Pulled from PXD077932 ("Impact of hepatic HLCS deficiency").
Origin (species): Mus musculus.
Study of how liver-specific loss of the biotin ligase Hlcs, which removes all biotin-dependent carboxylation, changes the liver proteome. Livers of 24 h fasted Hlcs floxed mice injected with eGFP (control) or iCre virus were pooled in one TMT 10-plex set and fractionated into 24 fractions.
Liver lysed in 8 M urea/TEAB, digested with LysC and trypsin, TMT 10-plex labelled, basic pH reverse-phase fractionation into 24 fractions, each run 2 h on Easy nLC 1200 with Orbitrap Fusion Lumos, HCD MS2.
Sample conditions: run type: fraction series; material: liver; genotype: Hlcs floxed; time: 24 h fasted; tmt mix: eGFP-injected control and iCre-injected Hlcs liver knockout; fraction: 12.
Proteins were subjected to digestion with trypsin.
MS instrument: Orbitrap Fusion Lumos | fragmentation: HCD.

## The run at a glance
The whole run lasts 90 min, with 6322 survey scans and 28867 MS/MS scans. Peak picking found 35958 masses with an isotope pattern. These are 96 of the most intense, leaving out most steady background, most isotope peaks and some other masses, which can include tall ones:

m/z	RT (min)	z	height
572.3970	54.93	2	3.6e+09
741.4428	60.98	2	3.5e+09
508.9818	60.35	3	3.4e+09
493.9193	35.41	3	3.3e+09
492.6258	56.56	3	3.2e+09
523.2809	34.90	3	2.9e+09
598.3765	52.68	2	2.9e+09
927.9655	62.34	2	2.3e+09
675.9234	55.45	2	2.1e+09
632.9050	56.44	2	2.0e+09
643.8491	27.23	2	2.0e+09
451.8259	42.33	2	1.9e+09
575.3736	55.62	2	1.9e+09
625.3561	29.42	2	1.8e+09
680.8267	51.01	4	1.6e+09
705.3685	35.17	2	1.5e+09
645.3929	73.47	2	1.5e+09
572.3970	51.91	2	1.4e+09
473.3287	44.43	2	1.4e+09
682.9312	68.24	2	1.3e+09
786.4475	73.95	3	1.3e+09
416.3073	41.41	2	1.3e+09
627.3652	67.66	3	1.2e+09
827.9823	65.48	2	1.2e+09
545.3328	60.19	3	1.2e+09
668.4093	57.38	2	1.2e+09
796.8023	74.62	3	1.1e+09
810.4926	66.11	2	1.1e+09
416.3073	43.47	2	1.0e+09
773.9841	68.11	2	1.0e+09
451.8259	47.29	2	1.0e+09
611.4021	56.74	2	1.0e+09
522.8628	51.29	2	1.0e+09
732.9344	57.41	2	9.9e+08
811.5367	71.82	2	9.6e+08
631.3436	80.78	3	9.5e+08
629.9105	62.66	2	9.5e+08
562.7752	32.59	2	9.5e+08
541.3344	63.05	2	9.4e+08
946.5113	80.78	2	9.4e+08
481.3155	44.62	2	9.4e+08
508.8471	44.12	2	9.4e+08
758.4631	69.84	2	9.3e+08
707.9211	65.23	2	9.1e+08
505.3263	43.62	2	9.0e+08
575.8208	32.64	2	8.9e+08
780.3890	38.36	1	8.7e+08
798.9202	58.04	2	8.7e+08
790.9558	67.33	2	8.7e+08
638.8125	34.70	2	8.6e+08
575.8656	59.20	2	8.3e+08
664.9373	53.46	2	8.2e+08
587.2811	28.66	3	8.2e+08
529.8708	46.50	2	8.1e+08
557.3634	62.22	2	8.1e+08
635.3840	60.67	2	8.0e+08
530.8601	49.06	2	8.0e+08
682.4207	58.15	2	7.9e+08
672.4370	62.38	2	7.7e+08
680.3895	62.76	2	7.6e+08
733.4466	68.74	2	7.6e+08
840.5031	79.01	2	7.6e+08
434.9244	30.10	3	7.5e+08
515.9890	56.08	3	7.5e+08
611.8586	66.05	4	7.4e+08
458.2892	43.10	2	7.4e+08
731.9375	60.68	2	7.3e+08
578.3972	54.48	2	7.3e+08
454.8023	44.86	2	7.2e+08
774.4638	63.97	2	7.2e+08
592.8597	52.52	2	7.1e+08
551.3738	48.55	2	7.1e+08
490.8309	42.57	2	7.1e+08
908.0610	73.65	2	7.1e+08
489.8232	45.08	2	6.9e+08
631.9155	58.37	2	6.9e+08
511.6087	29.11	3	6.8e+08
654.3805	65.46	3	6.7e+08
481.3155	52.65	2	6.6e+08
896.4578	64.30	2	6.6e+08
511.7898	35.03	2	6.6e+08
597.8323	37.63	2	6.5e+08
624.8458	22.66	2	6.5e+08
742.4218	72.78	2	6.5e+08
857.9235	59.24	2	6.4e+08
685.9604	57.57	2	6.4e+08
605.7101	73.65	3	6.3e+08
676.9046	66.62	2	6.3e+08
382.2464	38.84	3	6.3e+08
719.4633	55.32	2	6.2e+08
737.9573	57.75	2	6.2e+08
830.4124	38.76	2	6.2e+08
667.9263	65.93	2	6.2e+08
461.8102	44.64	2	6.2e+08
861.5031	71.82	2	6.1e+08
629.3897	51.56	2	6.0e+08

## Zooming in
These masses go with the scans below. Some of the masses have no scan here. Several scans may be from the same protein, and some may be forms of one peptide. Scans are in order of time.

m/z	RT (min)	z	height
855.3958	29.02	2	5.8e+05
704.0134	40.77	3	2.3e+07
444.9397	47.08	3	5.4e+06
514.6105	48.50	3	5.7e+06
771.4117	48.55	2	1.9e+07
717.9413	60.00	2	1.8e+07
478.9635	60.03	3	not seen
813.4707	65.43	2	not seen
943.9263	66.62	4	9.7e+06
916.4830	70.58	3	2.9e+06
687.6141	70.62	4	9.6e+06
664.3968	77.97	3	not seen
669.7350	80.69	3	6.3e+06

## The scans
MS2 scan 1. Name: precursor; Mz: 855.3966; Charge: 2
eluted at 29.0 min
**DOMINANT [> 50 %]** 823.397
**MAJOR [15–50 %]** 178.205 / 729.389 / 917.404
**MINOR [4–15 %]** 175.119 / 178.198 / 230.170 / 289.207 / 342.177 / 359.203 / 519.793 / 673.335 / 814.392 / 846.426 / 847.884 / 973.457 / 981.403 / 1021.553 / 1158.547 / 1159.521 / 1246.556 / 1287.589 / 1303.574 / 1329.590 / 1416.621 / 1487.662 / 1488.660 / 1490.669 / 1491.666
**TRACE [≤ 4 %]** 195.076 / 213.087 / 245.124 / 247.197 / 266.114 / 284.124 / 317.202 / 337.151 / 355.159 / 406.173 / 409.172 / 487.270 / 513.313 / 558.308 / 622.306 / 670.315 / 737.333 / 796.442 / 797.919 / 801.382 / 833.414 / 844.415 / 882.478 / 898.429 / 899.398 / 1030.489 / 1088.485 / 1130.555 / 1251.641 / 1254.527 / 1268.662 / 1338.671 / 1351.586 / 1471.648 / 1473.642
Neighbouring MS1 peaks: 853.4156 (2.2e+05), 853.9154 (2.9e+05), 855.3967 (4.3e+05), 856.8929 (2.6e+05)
Hits:
#1 [+229.1629]-SM[+15.9949]SADEDLQEPSR (0.99)
Protein: Negative elongation factor E (Nelfe, P19426)
Fragment assignments:
- 175.119: y1
- 230.170: whole tag
- 245.124: y2-NH3
- 289.207: a1
- 317.202: b1
- 337.151: internal QEP-H2O
- 342.177: y3-NH3
- 355.159: internal QEP
- 359.203: y3
- 487.270: b3-CH4SO
- 558.308: b4-CH4SO
- 622.306: b4
- 673.335: b5-CH4SO
- 729.389: y6
- 737.333: b5
- 823.397: prec-CH4SO^2
- 844.415: y7
- 917.404: b7-CH4SO
- 973.457: y8
- 981.403: b7
- 1030.489: b8-CH4SO
- 1088.485: y9
- 1158.547: b9-CH4SO
- 1159.521: y10
- 1246.556: y11
- 1287.589: b10-CH4SO
- 1329.590: y12-CH4SO
- 1351.586: b10

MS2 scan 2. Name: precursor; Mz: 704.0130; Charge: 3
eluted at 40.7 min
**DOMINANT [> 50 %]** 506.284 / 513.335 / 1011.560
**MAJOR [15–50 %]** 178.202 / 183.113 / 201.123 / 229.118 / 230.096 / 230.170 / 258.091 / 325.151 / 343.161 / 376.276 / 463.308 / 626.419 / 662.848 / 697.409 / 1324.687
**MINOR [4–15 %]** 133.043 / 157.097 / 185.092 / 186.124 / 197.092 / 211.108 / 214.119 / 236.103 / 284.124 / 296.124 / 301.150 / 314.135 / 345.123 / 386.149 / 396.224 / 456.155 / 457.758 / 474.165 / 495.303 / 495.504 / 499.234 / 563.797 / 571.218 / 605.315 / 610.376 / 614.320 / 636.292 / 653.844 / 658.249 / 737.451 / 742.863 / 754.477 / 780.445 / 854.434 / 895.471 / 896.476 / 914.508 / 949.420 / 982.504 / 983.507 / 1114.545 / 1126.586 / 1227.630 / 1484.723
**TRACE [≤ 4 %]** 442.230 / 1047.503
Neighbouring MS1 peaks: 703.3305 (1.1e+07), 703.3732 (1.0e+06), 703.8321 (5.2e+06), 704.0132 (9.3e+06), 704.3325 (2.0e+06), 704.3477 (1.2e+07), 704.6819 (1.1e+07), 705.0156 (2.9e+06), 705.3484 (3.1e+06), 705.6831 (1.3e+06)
Hits:
#1 EVNVSPC[+57.0215]PTDPC[+57.0215]QLHK[+229.1629] (0.99)
Protein: NPC intracellular cholesterol transporter 2 (Npc2, Q9Z0J0)
Fragment assignments:
- 133.043: Imm-C(cam)
- 157.097: internal SP-CO
- 185.092: internal SP
- 186.124: internal VN-CO
- 201.123: a2
- 211.108: b2-H2O
- 214.119: internal VN
- 229.118: b2
- 230.096: internal PC[+57.0215]-CO
- 230.170: whole tag
- 258.091: internal PC[+57.0215]
- 296.124: internal PTD-H2O
- 301.150: internal NVS
- 314.135: internal PTD
- 325.151: b3-H2O
- 343.161: b3
- 345.123: internal SPC[+57.0215]
- 376.276: y1
- 386.149: internal PC[+57.0215]Q
- 442.230: b4
- 457.758: y5^2
- 474.165: internal C[+57.0215]PTD
- 499.234: internal PC[+57.0215]QL
- 506.284: y6^2
- 513.335: y2
- 563.797: y7^2
- 571.218: internal PC[+57.0215]PTD
- 605.315: y8-H2O^2
- 614.320: y8^2
- 626.419: y3
- 636.292: internal PC[+57.0215]QLH
- 653.844: y9-H2O^2
- 662.848: y9^2
- 737.451: y4-NH3
- 742.863: y10^2
- 754.477: y4
- 914.508: y5
- 1011.560: y6
- 1126.586: y7
- 1227.630: y8
- 1324.687: y9
- 1484.723: y10

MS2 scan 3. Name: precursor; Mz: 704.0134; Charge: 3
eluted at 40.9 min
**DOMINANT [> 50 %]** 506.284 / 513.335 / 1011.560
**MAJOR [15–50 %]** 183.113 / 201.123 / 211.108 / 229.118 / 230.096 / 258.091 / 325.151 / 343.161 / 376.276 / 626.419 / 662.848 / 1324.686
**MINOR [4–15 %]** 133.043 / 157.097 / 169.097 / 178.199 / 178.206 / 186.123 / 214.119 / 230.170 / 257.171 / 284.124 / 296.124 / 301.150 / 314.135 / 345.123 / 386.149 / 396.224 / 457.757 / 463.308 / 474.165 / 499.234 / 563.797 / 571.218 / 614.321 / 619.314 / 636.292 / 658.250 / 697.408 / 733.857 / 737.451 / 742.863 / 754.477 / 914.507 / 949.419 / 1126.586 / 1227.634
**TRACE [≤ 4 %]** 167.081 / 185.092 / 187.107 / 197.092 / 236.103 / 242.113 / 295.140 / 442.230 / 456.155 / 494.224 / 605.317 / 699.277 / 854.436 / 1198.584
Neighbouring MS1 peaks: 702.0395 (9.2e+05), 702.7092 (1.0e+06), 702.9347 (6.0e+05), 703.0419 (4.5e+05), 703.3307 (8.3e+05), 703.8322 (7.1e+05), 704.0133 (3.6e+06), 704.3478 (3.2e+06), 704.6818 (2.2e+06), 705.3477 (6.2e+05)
Same precursor as scan 2 and at about the same time. Shared peaks include scan 2's y6^2, y7, y7^2, y8, y8^2, y9, y9^2 and y10^2.
Hits:
#1 EVNVSPC[+57.0215]PTDPC[+57.0215]QLHK[+229.1629] (0.99)
Protein: NPC intracellular cholesterol transporter 2 (Npc2, Q9Z0J0)
Fragment assignments:
- 133.043: Imm-C(cam)
- 157.097: internal SP-CO
- 167.081: internal SP-H2O
- 169.097: internal VS-H2O
- 185.092: internal SP
- 186.123: internal VN-CO
- 187.107: internal VS
- 201.123: a2
- 211.108: b2-H2O
- 214.119: internal VN
- 229.118: b2
- 230.096: internal PC[+57.0215]-CO
- 230.170: whole tag
- 257.171: y2^2
- 258.091: internal PC[+57.0215]
- 296.124: internal PTD-H2O
- 301.150: internal NVS
- 314.135: internal PTD
- 325.151: b3-H2O
- 343.161: b3
- 345.123: internal SPC[+57.0215]
- 376.276: y1
- 386.149: internal PC[+57.0215]Q
- 442.230: b4
- 457.757: y5^2
- 474.165: internal C[+57.0215]PTD
- 499.234: internal PC[+57.0215]QL
- 506.284: y6^2
- 513.335: y2
- 563.797: y7^2
- 571.218: internal PC[+57.0215]PTD
- 605.317: y8-H2O^2
- 614.321: y8^2
- 626.419: y3
- 636.292: internal PC[+57.0215]QLH
- 662.848: y9^2
- 699.277: internal PTDPC[+57.0215]Q
- 733.857: y10-H2O^2
- 737.451: y4-NH3
- 742.863: y10^2
- 754.477: y4
- 914.507: y5
- 1011.560: y6
- 1126.586: y7
- 1227.634: y8
- 1324.686: y9

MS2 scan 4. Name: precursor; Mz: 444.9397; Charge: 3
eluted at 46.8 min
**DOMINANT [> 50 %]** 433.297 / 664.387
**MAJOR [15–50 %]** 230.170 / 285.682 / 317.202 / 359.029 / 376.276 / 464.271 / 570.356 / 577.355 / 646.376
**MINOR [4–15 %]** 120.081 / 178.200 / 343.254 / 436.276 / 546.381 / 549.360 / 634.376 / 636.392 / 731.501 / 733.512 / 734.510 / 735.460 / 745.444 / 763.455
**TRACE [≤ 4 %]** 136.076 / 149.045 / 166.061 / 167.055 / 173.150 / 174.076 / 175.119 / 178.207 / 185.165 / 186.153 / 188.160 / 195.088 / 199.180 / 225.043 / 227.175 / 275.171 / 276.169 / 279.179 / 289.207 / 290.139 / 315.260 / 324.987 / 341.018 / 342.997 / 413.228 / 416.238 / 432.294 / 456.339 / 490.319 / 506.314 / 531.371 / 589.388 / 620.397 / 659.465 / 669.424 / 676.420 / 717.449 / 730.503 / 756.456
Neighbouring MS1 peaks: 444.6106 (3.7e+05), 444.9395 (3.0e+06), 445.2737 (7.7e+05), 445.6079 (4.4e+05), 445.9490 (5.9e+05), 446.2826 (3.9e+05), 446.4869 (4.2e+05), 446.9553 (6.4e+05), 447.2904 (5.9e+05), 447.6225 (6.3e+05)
Hits:
#1 [+229.1629]-SFLSVHGK[+229.1629] (0.99)
Protein: UDP-glucose:glycoprotein glucosyltransferase 1 (Uggt1, Q6P5E4)
Fragment assignments:
- 120.081: Imm-F
- 195.088: internal HG
- 230.170: whole tag
- 285.682: y3^2
- 289.207: a1
- 317.202: b1
- 376.276: y1
- 433.297: y2
- 436.276: a2
- 464.271: b2
- 549.360: a3
- 570.356: y3
- 577.355: b3
- 636.392: a4
- 646.376: b4-H2O
- 664.387: b4
- 669.424: y4
- 735.460: a5
- 745.444: b5-H2O
- 756.456: y5
- 763.455: b5

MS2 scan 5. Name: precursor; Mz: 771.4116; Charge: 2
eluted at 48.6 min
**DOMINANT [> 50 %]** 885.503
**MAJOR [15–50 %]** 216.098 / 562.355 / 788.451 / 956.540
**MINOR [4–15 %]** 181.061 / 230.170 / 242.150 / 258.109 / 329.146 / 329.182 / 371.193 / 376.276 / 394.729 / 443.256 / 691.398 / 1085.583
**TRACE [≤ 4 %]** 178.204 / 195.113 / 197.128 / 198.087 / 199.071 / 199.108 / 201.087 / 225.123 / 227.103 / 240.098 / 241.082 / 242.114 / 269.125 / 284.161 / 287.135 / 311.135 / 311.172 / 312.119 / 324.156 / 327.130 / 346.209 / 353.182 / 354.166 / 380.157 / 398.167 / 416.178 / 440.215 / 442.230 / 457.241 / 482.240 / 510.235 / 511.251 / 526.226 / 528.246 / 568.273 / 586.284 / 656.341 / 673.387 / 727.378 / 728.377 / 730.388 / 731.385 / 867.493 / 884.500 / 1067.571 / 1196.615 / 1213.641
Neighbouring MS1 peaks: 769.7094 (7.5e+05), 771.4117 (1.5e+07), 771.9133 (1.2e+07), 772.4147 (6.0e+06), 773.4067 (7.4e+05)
Hits:
#1 SQLQEAPPEWK[+229.1629] (0.99)
Protein: Fibrinogen alpha chain (Fga, E9PV24)
Fragment assignments:
- 195.113: internal PP
- 198.087: b2-H2O
- 199.071: b2-NH3
- 199.108: internal PE-CO
- 201.087: internal EA
- 216.098: b2
- 227.103: internal PE
- 230.170: whole tag
- 240.098: internal QE-H2O
- 242.150: internal QL
- 258.109: internal QE
- 311.135: internal QEA-H2O
- 311.172: b3-H2O
- 324.156: internal PPE
- 329.146: internal QEA
- 329.182: b3
- 353.182: internal LQE-H2O
- 371.193: internal LQE
- 376.276: y1
- 440.215: b4-NH3
- 442.230: internal LQEA
- 443.256: y5^2
- 457.241: b4
- 510.235: internal PPEW
- 562.355: y2
- 568.273: b5-H2O
- 586.284: b5
- 673.387: y3-H2O
- 691.398: y3
- 788.451: y4
- 867.493: y5-H2O
- 885.503: y5
- 956.540: y6
- 1067.571: y7-H2O
- 1085.583: y7
- 1196.615: y8-NH3
- 1213.641: y8

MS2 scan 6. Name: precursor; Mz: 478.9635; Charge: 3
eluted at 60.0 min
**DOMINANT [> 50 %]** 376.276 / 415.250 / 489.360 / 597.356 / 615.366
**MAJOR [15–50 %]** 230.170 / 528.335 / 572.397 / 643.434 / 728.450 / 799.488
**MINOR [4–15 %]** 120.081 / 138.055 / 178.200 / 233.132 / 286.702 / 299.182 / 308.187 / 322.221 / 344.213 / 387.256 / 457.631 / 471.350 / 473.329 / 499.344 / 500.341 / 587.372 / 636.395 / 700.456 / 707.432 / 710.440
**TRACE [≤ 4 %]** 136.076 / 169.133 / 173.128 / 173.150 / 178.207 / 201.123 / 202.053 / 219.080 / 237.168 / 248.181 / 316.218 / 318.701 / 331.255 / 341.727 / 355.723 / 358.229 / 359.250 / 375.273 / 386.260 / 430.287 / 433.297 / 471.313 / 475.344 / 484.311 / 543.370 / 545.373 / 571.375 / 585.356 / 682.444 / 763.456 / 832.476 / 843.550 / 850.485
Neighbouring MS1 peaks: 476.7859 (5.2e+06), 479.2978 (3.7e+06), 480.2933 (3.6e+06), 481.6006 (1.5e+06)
Hits:
#1 [+229.1629]-NALSLAM[+15.9949]LK[+229.1629] (0.99)
Protein: Enoyl-CoA hydratase domain-containing protein 3, mitochondrial (Echdc3, Q9D7J9)
Fragment assignments:
- 173.128: internal LS-CO
- 201.123: internal LS
- 219.080: internal AM[+15.9949]
- 230.170: whole tag
- 286.702: y3-CH4SO^2
- 316.218: a1
- 318.701: y3^2
- 344.213: b1
- 359.250: y1-NH3
- 376.276: y1
- 387.256: a2
- 415.250: b2
- 457.631: prec-CH4SO^3
- 471.350: y2-H2O
- 489.360: y2
- 500.341: a3
- 528.335: b3
- 572.397: y3-CH4SO
- 587.372: a4
- 597.356: b4-H2O
- 615.366: b4
- 636.395: y3
- 643.434: y4-CH4SO
- 700.456: a5
- 707.432: y4
- 710.440: b5-H2O
- 728.450: b5
- 799.488: b6
- 843.550: y6-CH4SO

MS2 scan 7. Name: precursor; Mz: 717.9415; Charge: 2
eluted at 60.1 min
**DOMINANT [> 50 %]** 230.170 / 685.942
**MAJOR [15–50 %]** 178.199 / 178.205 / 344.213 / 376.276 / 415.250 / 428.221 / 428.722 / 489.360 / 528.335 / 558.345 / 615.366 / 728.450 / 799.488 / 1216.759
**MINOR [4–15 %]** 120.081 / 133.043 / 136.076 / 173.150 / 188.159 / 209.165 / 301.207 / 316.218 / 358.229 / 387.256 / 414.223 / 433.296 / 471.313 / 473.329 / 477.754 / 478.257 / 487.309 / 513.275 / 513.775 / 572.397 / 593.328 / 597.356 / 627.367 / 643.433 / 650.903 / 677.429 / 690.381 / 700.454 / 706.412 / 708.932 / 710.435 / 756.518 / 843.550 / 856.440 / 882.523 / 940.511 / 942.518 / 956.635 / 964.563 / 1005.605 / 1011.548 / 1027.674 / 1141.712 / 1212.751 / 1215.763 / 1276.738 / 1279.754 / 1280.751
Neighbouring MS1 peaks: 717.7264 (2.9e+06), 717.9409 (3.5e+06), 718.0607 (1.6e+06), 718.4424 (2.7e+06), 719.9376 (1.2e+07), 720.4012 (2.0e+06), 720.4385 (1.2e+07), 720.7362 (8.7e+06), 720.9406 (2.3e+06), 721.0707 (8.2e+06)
The same neutral mass as scan 6, in a different charge state and at about the same time. Shared peaks include that scan's b1, b2, b3, b4, b5, b6, y1 and y2.
Hits:
#1 [+229.1629]-NALSLAM[+15.9949]LK[+229.1629] (0.99)
Protein: Enoyl-CoA hydratase domain-containing protein 3, mitochondrial (Echdc3, Q9D7J9)
Fragment assignments:
- 230.170: whole tag
- 316.218: a1
- 344.213: b1
- 376.276: y1
- 387.256: a2
- 415.250: b2
- 489.360: y2
- 528.335: b3
- 572.397: y3-CH4SO
- 597.356: b4-H2O
- 615.366: b4
- 643.433: y4-CH4SO
- 685.942: prec-CH4SO^2
- 700.454: a5
- 708.932: prec-H2O^2
- 710.435: b5-H2O
- 728.450: b5
- 756.518: y5-CH4SO
- 799.488: b6
- 843.550: y6-CH4SO
- 882.523: b7-CH4SO
- 956.635: y7-CH4SO
- 1027.674: y8-CH4SO

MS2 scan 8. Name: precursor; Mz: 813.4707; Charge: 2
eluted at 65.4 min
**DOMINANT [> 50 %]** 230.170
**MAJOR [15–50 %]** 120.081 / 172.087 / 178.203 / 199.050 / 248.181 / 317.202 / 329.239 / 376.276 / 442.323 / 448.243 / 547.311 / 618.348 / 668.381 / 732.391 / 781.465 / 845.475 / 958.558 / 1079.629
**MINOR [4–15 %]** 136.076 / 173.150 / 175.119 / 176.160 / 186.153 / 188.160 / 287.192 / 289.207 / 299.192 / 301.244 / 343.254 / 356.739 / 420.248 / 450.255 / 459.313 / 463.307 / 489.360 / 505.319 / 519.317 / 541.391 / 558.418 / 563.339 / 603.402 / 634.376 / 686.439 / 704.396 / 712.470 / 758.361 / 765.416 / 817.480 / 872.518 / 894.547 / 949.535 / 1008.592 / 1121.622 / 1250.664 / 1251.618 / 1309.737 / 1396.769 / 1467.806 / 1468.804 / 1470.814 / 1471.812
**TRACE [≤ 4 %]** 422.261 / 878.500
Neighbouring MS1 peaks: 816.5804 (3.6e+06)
Hits:
#1 [+229.1629]-GYIAMLAVDSK[+229.1629] (0.90)
Protein: N-alpha-acetyltransferase 30 (Naa30, Q8CES0)
Fragment assignments:
- 136.076: Imm-Y
- 230.170: whole tag
- 287.192: b1
- 376.276: y1
- 422.261: a2
- 450.255: b2
- 463.307: y2
- 563.339: b3
- 634.376: b4
- 765.416: b5
- 878.500: b6
- 949.535: b7
- 1250.664: b10

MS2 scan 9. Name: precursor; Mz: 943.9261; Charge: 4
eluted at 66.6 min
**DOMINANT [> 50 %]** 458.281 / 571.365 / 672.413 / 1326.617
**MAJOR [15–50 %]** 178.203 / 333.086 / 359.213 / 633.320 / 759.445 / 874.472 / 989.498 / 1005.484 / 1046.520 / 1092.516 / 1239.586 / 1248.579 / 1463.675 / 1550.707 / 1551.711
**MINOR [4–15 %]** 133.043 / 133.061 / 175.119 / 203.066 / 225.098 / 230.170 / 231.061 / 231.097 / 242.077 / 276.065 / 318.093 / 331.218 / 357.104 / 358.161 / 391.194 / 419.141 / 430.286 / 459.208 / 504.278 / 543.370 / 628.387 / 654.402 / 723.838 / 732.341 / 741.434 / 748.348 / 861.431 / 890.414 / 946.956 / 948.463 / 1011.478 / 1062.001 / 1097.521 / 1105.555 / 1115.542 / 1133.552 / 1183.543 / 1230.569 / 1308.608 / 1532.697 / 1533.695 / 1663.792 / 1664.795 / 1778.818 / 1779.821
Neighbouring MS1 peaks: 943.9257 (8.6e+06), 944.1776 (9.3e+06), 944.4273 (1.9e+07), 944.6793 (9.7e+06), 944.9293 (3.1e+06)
Hits:
#1 [+229.1629]-EVITSDDGSDC[+57.0215]GDATELDISHSFSGSLDELSER (0.99)
Protein: Fibrinogen alpha chain (Fga, E9PV24)
Fragment assignments:
- 133.043: Imm-C(cam)
- 175.119: y1
- 203.066: internal SD
- 225.098: internal SH
- 230.170: whole tag
- 231.061: internal DD
- 231.097: internal TE
- 276.065: internal DC[+57.0215]
- 318.093: internal SDD
- 331.218: a1
- 333.086: internal DC[+57.0215]G
- 358.161: internal ELD
- 359.213: b1
- 391.194: y3
- 419.141: internal TSDD
- 430.286: a2
- 458.281: b2
- 459.208: internal TELD
- 504.278: y4
- 543.370: a3
- 571.365: b3
- 633.320: y5
- 654.402: b4-H2O
- 672.413: b4
- 732.341: y13^2
- 741.434: b5-H2O
- 748.348: y6
- 759.445: b5
- 861.431: y7
- 874.472: b6
- 948.463: y8
- 989.498: b7
- 1005.484: y9
- 1046.520: b8
- 1092.516: y10
- 1105.555: a9
- 1115.542: b9-H2O
- 1133.552: b9
- 1230.569: b10-H2O
- 1239.586: y11
- 1248.579: b10
- 1308.608: y12-H2O
- 1326.617: y12
- 1463.675: y13
- 1532.697: y14-H2O
- 1533.695: y14-NH3
- 1550.707: y14
- 1551.711: y14 iso1
- 1663.792: y15
- 1664.795: y15 iso1
- 1778.818: y16
- 1779.821: y16 iso1

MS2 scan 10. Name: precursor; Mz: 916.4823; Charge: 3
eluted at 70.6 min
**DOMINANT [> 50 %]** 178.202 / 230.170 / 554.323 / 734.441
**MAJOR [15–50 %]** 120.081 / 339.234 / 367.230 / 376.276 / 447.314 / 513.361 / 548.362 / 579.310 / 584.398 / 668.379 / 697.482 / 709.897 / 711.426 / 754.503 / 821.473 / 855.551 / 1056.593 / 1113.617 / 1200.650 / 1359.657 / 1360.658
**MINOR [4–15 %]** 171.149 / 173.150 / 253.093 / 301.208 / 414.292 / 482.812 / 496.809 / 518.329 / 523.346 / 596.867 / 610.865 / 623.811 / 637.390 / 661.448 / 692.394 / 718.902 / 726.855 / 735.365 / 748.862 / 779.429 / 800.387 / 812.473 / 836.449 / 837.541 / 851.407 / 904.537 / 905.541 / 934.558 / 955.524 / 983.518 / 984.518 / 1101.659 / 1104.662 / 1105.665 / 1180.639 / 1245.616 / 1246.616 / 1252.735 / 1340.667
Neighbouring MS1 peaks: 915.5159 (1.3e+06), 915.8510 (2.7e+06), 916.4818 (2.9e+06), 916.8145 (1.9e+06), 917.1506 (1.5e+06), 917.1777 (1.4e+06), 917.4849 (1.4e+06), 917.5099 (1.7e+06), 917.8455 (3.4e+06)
Hits:
#1 [+229.1629]-HPDLSGFFDNHFGLISPNFK[+229.1629] (0.99)
Protein: Fibrinogen alpha chain (Fga, E9PV24)
Fragment assignments:
- 120.081: Imm-F
- 230.170: whole tag
- 339.234: a1
- 367.230: b1
- 376.276: y1
- 523.346: y2
- 579.310: b3
- 637.390: y3
- 692.394: b4
- 734.441: y4
- 748.862: b11^2
- 779.429: b5
- 821.473: y5
- 836.449: b6
- 934.558: y6
- 955.524: a7
- 983.518: b7
- 984.518: b7 iso1
- 1104.662: y8
- 1105.665: y8 iso1
- 1245.616: b9
- 1246.616: b9 iso1
- 1359.657: b10
Probable second peptide in the scan: [+229.1629]-ALVAIGTHDLDTLSGPFTYTAK[+229.1629], 3+, precursor 917.18. Ions: b2 414.292, y2 447.314, b3 513.361, y3 548.362, b4 584.398, b5 697.482, y4 711.426, b6 754.503, y5 812.473, b7 855.551, y7 1056.593, y8 1113.617, y9 1200.650

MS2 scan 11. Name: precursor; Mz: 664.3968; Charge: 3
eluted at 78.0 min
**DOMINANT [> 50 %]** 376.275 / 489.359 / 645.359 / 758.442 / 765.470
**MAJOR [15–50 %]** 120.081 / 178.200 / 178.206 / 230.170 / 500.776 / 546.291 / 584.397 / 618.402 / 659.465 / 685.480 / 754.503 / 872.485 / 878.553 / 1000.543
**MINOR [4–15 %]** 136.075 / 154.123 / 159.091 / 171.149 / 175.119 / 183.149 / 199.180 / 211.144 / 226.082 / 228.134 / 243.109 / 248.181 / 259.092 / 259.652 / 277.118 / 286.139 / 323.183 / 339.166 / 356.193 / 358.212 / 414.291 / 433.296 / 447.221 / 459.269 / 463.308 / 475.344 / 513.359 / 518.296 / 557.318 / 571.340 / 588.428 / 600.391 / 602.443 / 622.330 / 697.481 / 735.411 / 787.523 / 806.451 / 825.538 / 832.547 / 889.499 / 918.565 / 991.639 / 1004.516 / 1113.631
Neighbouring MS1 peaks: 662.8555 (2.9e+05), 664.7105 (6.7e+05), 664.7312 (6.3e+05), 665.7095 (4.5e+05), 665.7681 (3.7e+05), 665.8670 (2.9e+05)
Hits:
#1 [+229.1629]-GC[+57.0215]VVLNQLLFELK[+229.1629] (0.99)
Protein: Mitochondrial protein C2orf69 homolog (Q9D9H8)
Fragment assignments:
- 120.081: Imm-F
- 228.134: internal LN
- 230.170: whole tag
- 243.109: internal NQ
- 277.118: internal FE
- 356.193: internal LNQ
- 376.275: y1
- 447.221: b2
- 489.359: y2
- 518.296: a3
- 546.291: b3
- 600.391: y3-H2O
- 618.402: y3
- 645.359: b4
- 758.442: b5
- 765.470: y4
- 872.485: b6
- 878.553: y5
- 991.639: y6
- 1000.543: b7
- 1113.631: b8

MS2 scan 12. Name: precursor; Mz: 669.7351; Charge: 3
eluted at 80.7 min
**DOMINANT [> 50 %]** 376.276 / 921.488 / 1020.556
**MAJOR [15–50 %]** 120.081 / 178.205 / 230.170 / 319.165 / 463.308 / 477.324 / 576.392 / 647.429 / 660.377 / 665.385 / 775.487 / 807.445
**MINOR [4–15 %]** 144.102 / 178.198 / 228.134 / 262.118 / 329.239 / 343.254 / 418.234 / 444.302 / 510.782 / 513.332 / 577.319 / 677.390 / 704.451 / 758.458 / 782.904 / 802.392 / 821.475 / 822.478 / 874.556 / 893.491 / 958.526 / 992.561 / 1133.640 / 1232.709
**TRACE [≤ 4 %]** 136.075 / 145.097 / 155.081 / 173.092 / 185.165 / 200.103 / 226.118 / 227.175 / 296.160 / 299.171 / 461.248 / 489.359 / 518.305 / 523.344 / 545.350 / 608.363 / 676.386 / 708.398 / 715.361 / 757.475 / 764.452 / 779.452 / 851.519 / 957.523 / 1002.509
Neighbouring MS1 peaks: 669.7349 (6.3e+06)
Hits:
#1 [+229.1629]-LTTDFNVIVQALSK[+229.1629] (0.99)
Protein: Lupus La protein homolog (Ssb, P32067)
Fragment assignments:
- 120.081: Imm-F
- 200.103: internal QA
- 228.134: internal VQ
- 230.170: whole tag
- 262.118: internal FN
- 299.171: internal VQA
- 343.254: b1
- 376.276: y1
- 444.302: b2
- 463.308: y2
- 545.350: b3
- 576.392: y3
- 647.429: y4
- 660.377: b4
- 757.475: y5-H2O
- 758.458: y5-NH3
- 775.487: y5
- 779.452: a5
- 807.445: b5
- 874.556: y6
- 893.491: a6
- 921.488: b6
- 992.561: a7
- 1020.556: b7
- 1133.640: b8
- 1232.709: b9

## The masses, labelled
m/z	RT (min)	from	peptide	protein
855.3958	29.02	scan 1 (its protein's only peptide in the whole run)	[+229.1629]-SM[+15.9949]SADEDLQEPSR	Nelfe (rests on one peptide)
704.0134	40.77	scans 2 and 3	EVNVSPC[+57.0215]PTDPC[+57.0215]QLHK[+229.1629]	Npc2
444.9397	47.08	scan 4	[+229.1629]-SFLSVHGK[+229.1629]	Uggt1
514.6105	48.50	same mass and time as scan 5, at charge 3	SQLQEAPPEWK[+229.1629]	Fga
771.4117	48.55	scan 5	SQLQEAPPEWK[+229.1629]	Fga
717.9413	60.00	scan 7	[+229.1629]-NALSLAM[+15.9949]LK[+229.1629]	Echdc3
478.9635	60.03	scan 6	[+229.1629]-NALSLAM[+15.9949]LK[+229.1629]	Echdc3
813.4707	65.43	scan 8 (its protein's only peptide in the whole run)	[+229.1629]-GYIAMLAVDSK[+229.1629]	Naa30 (rests on one peptide)
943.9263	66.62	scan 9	[+229.1629]-EVITSDDGSDC[+57.0215]GDATELDISHSFSGSLDELSER	Fga
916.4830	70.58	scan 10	[+229.1629]-HPDLSGFFDNHFGLISPNFK[+229.1629]	Fga
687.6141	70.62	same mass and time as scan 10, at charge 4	[+229.1629]-HPDLSGFFDNHFGLISPNFK[+229.1629]	Fga
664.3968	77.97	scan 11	[+229.1629]-GC[+57.0215]VVLNQLLFELK[+229.1629]	Mitochondrial protein C2orf69 homolog (Q9D9H8)
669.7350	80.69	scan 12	[+229.1629]-LTTDFNVIVQALSK[+229.1629]	Ssb

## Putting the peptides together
- Scans 5, 9 and 10: 3 peptides of Fibrinogen alpha chain (Fga, E9PV24). These scans cover residues 240-250 and 428-480 of its 789 residues.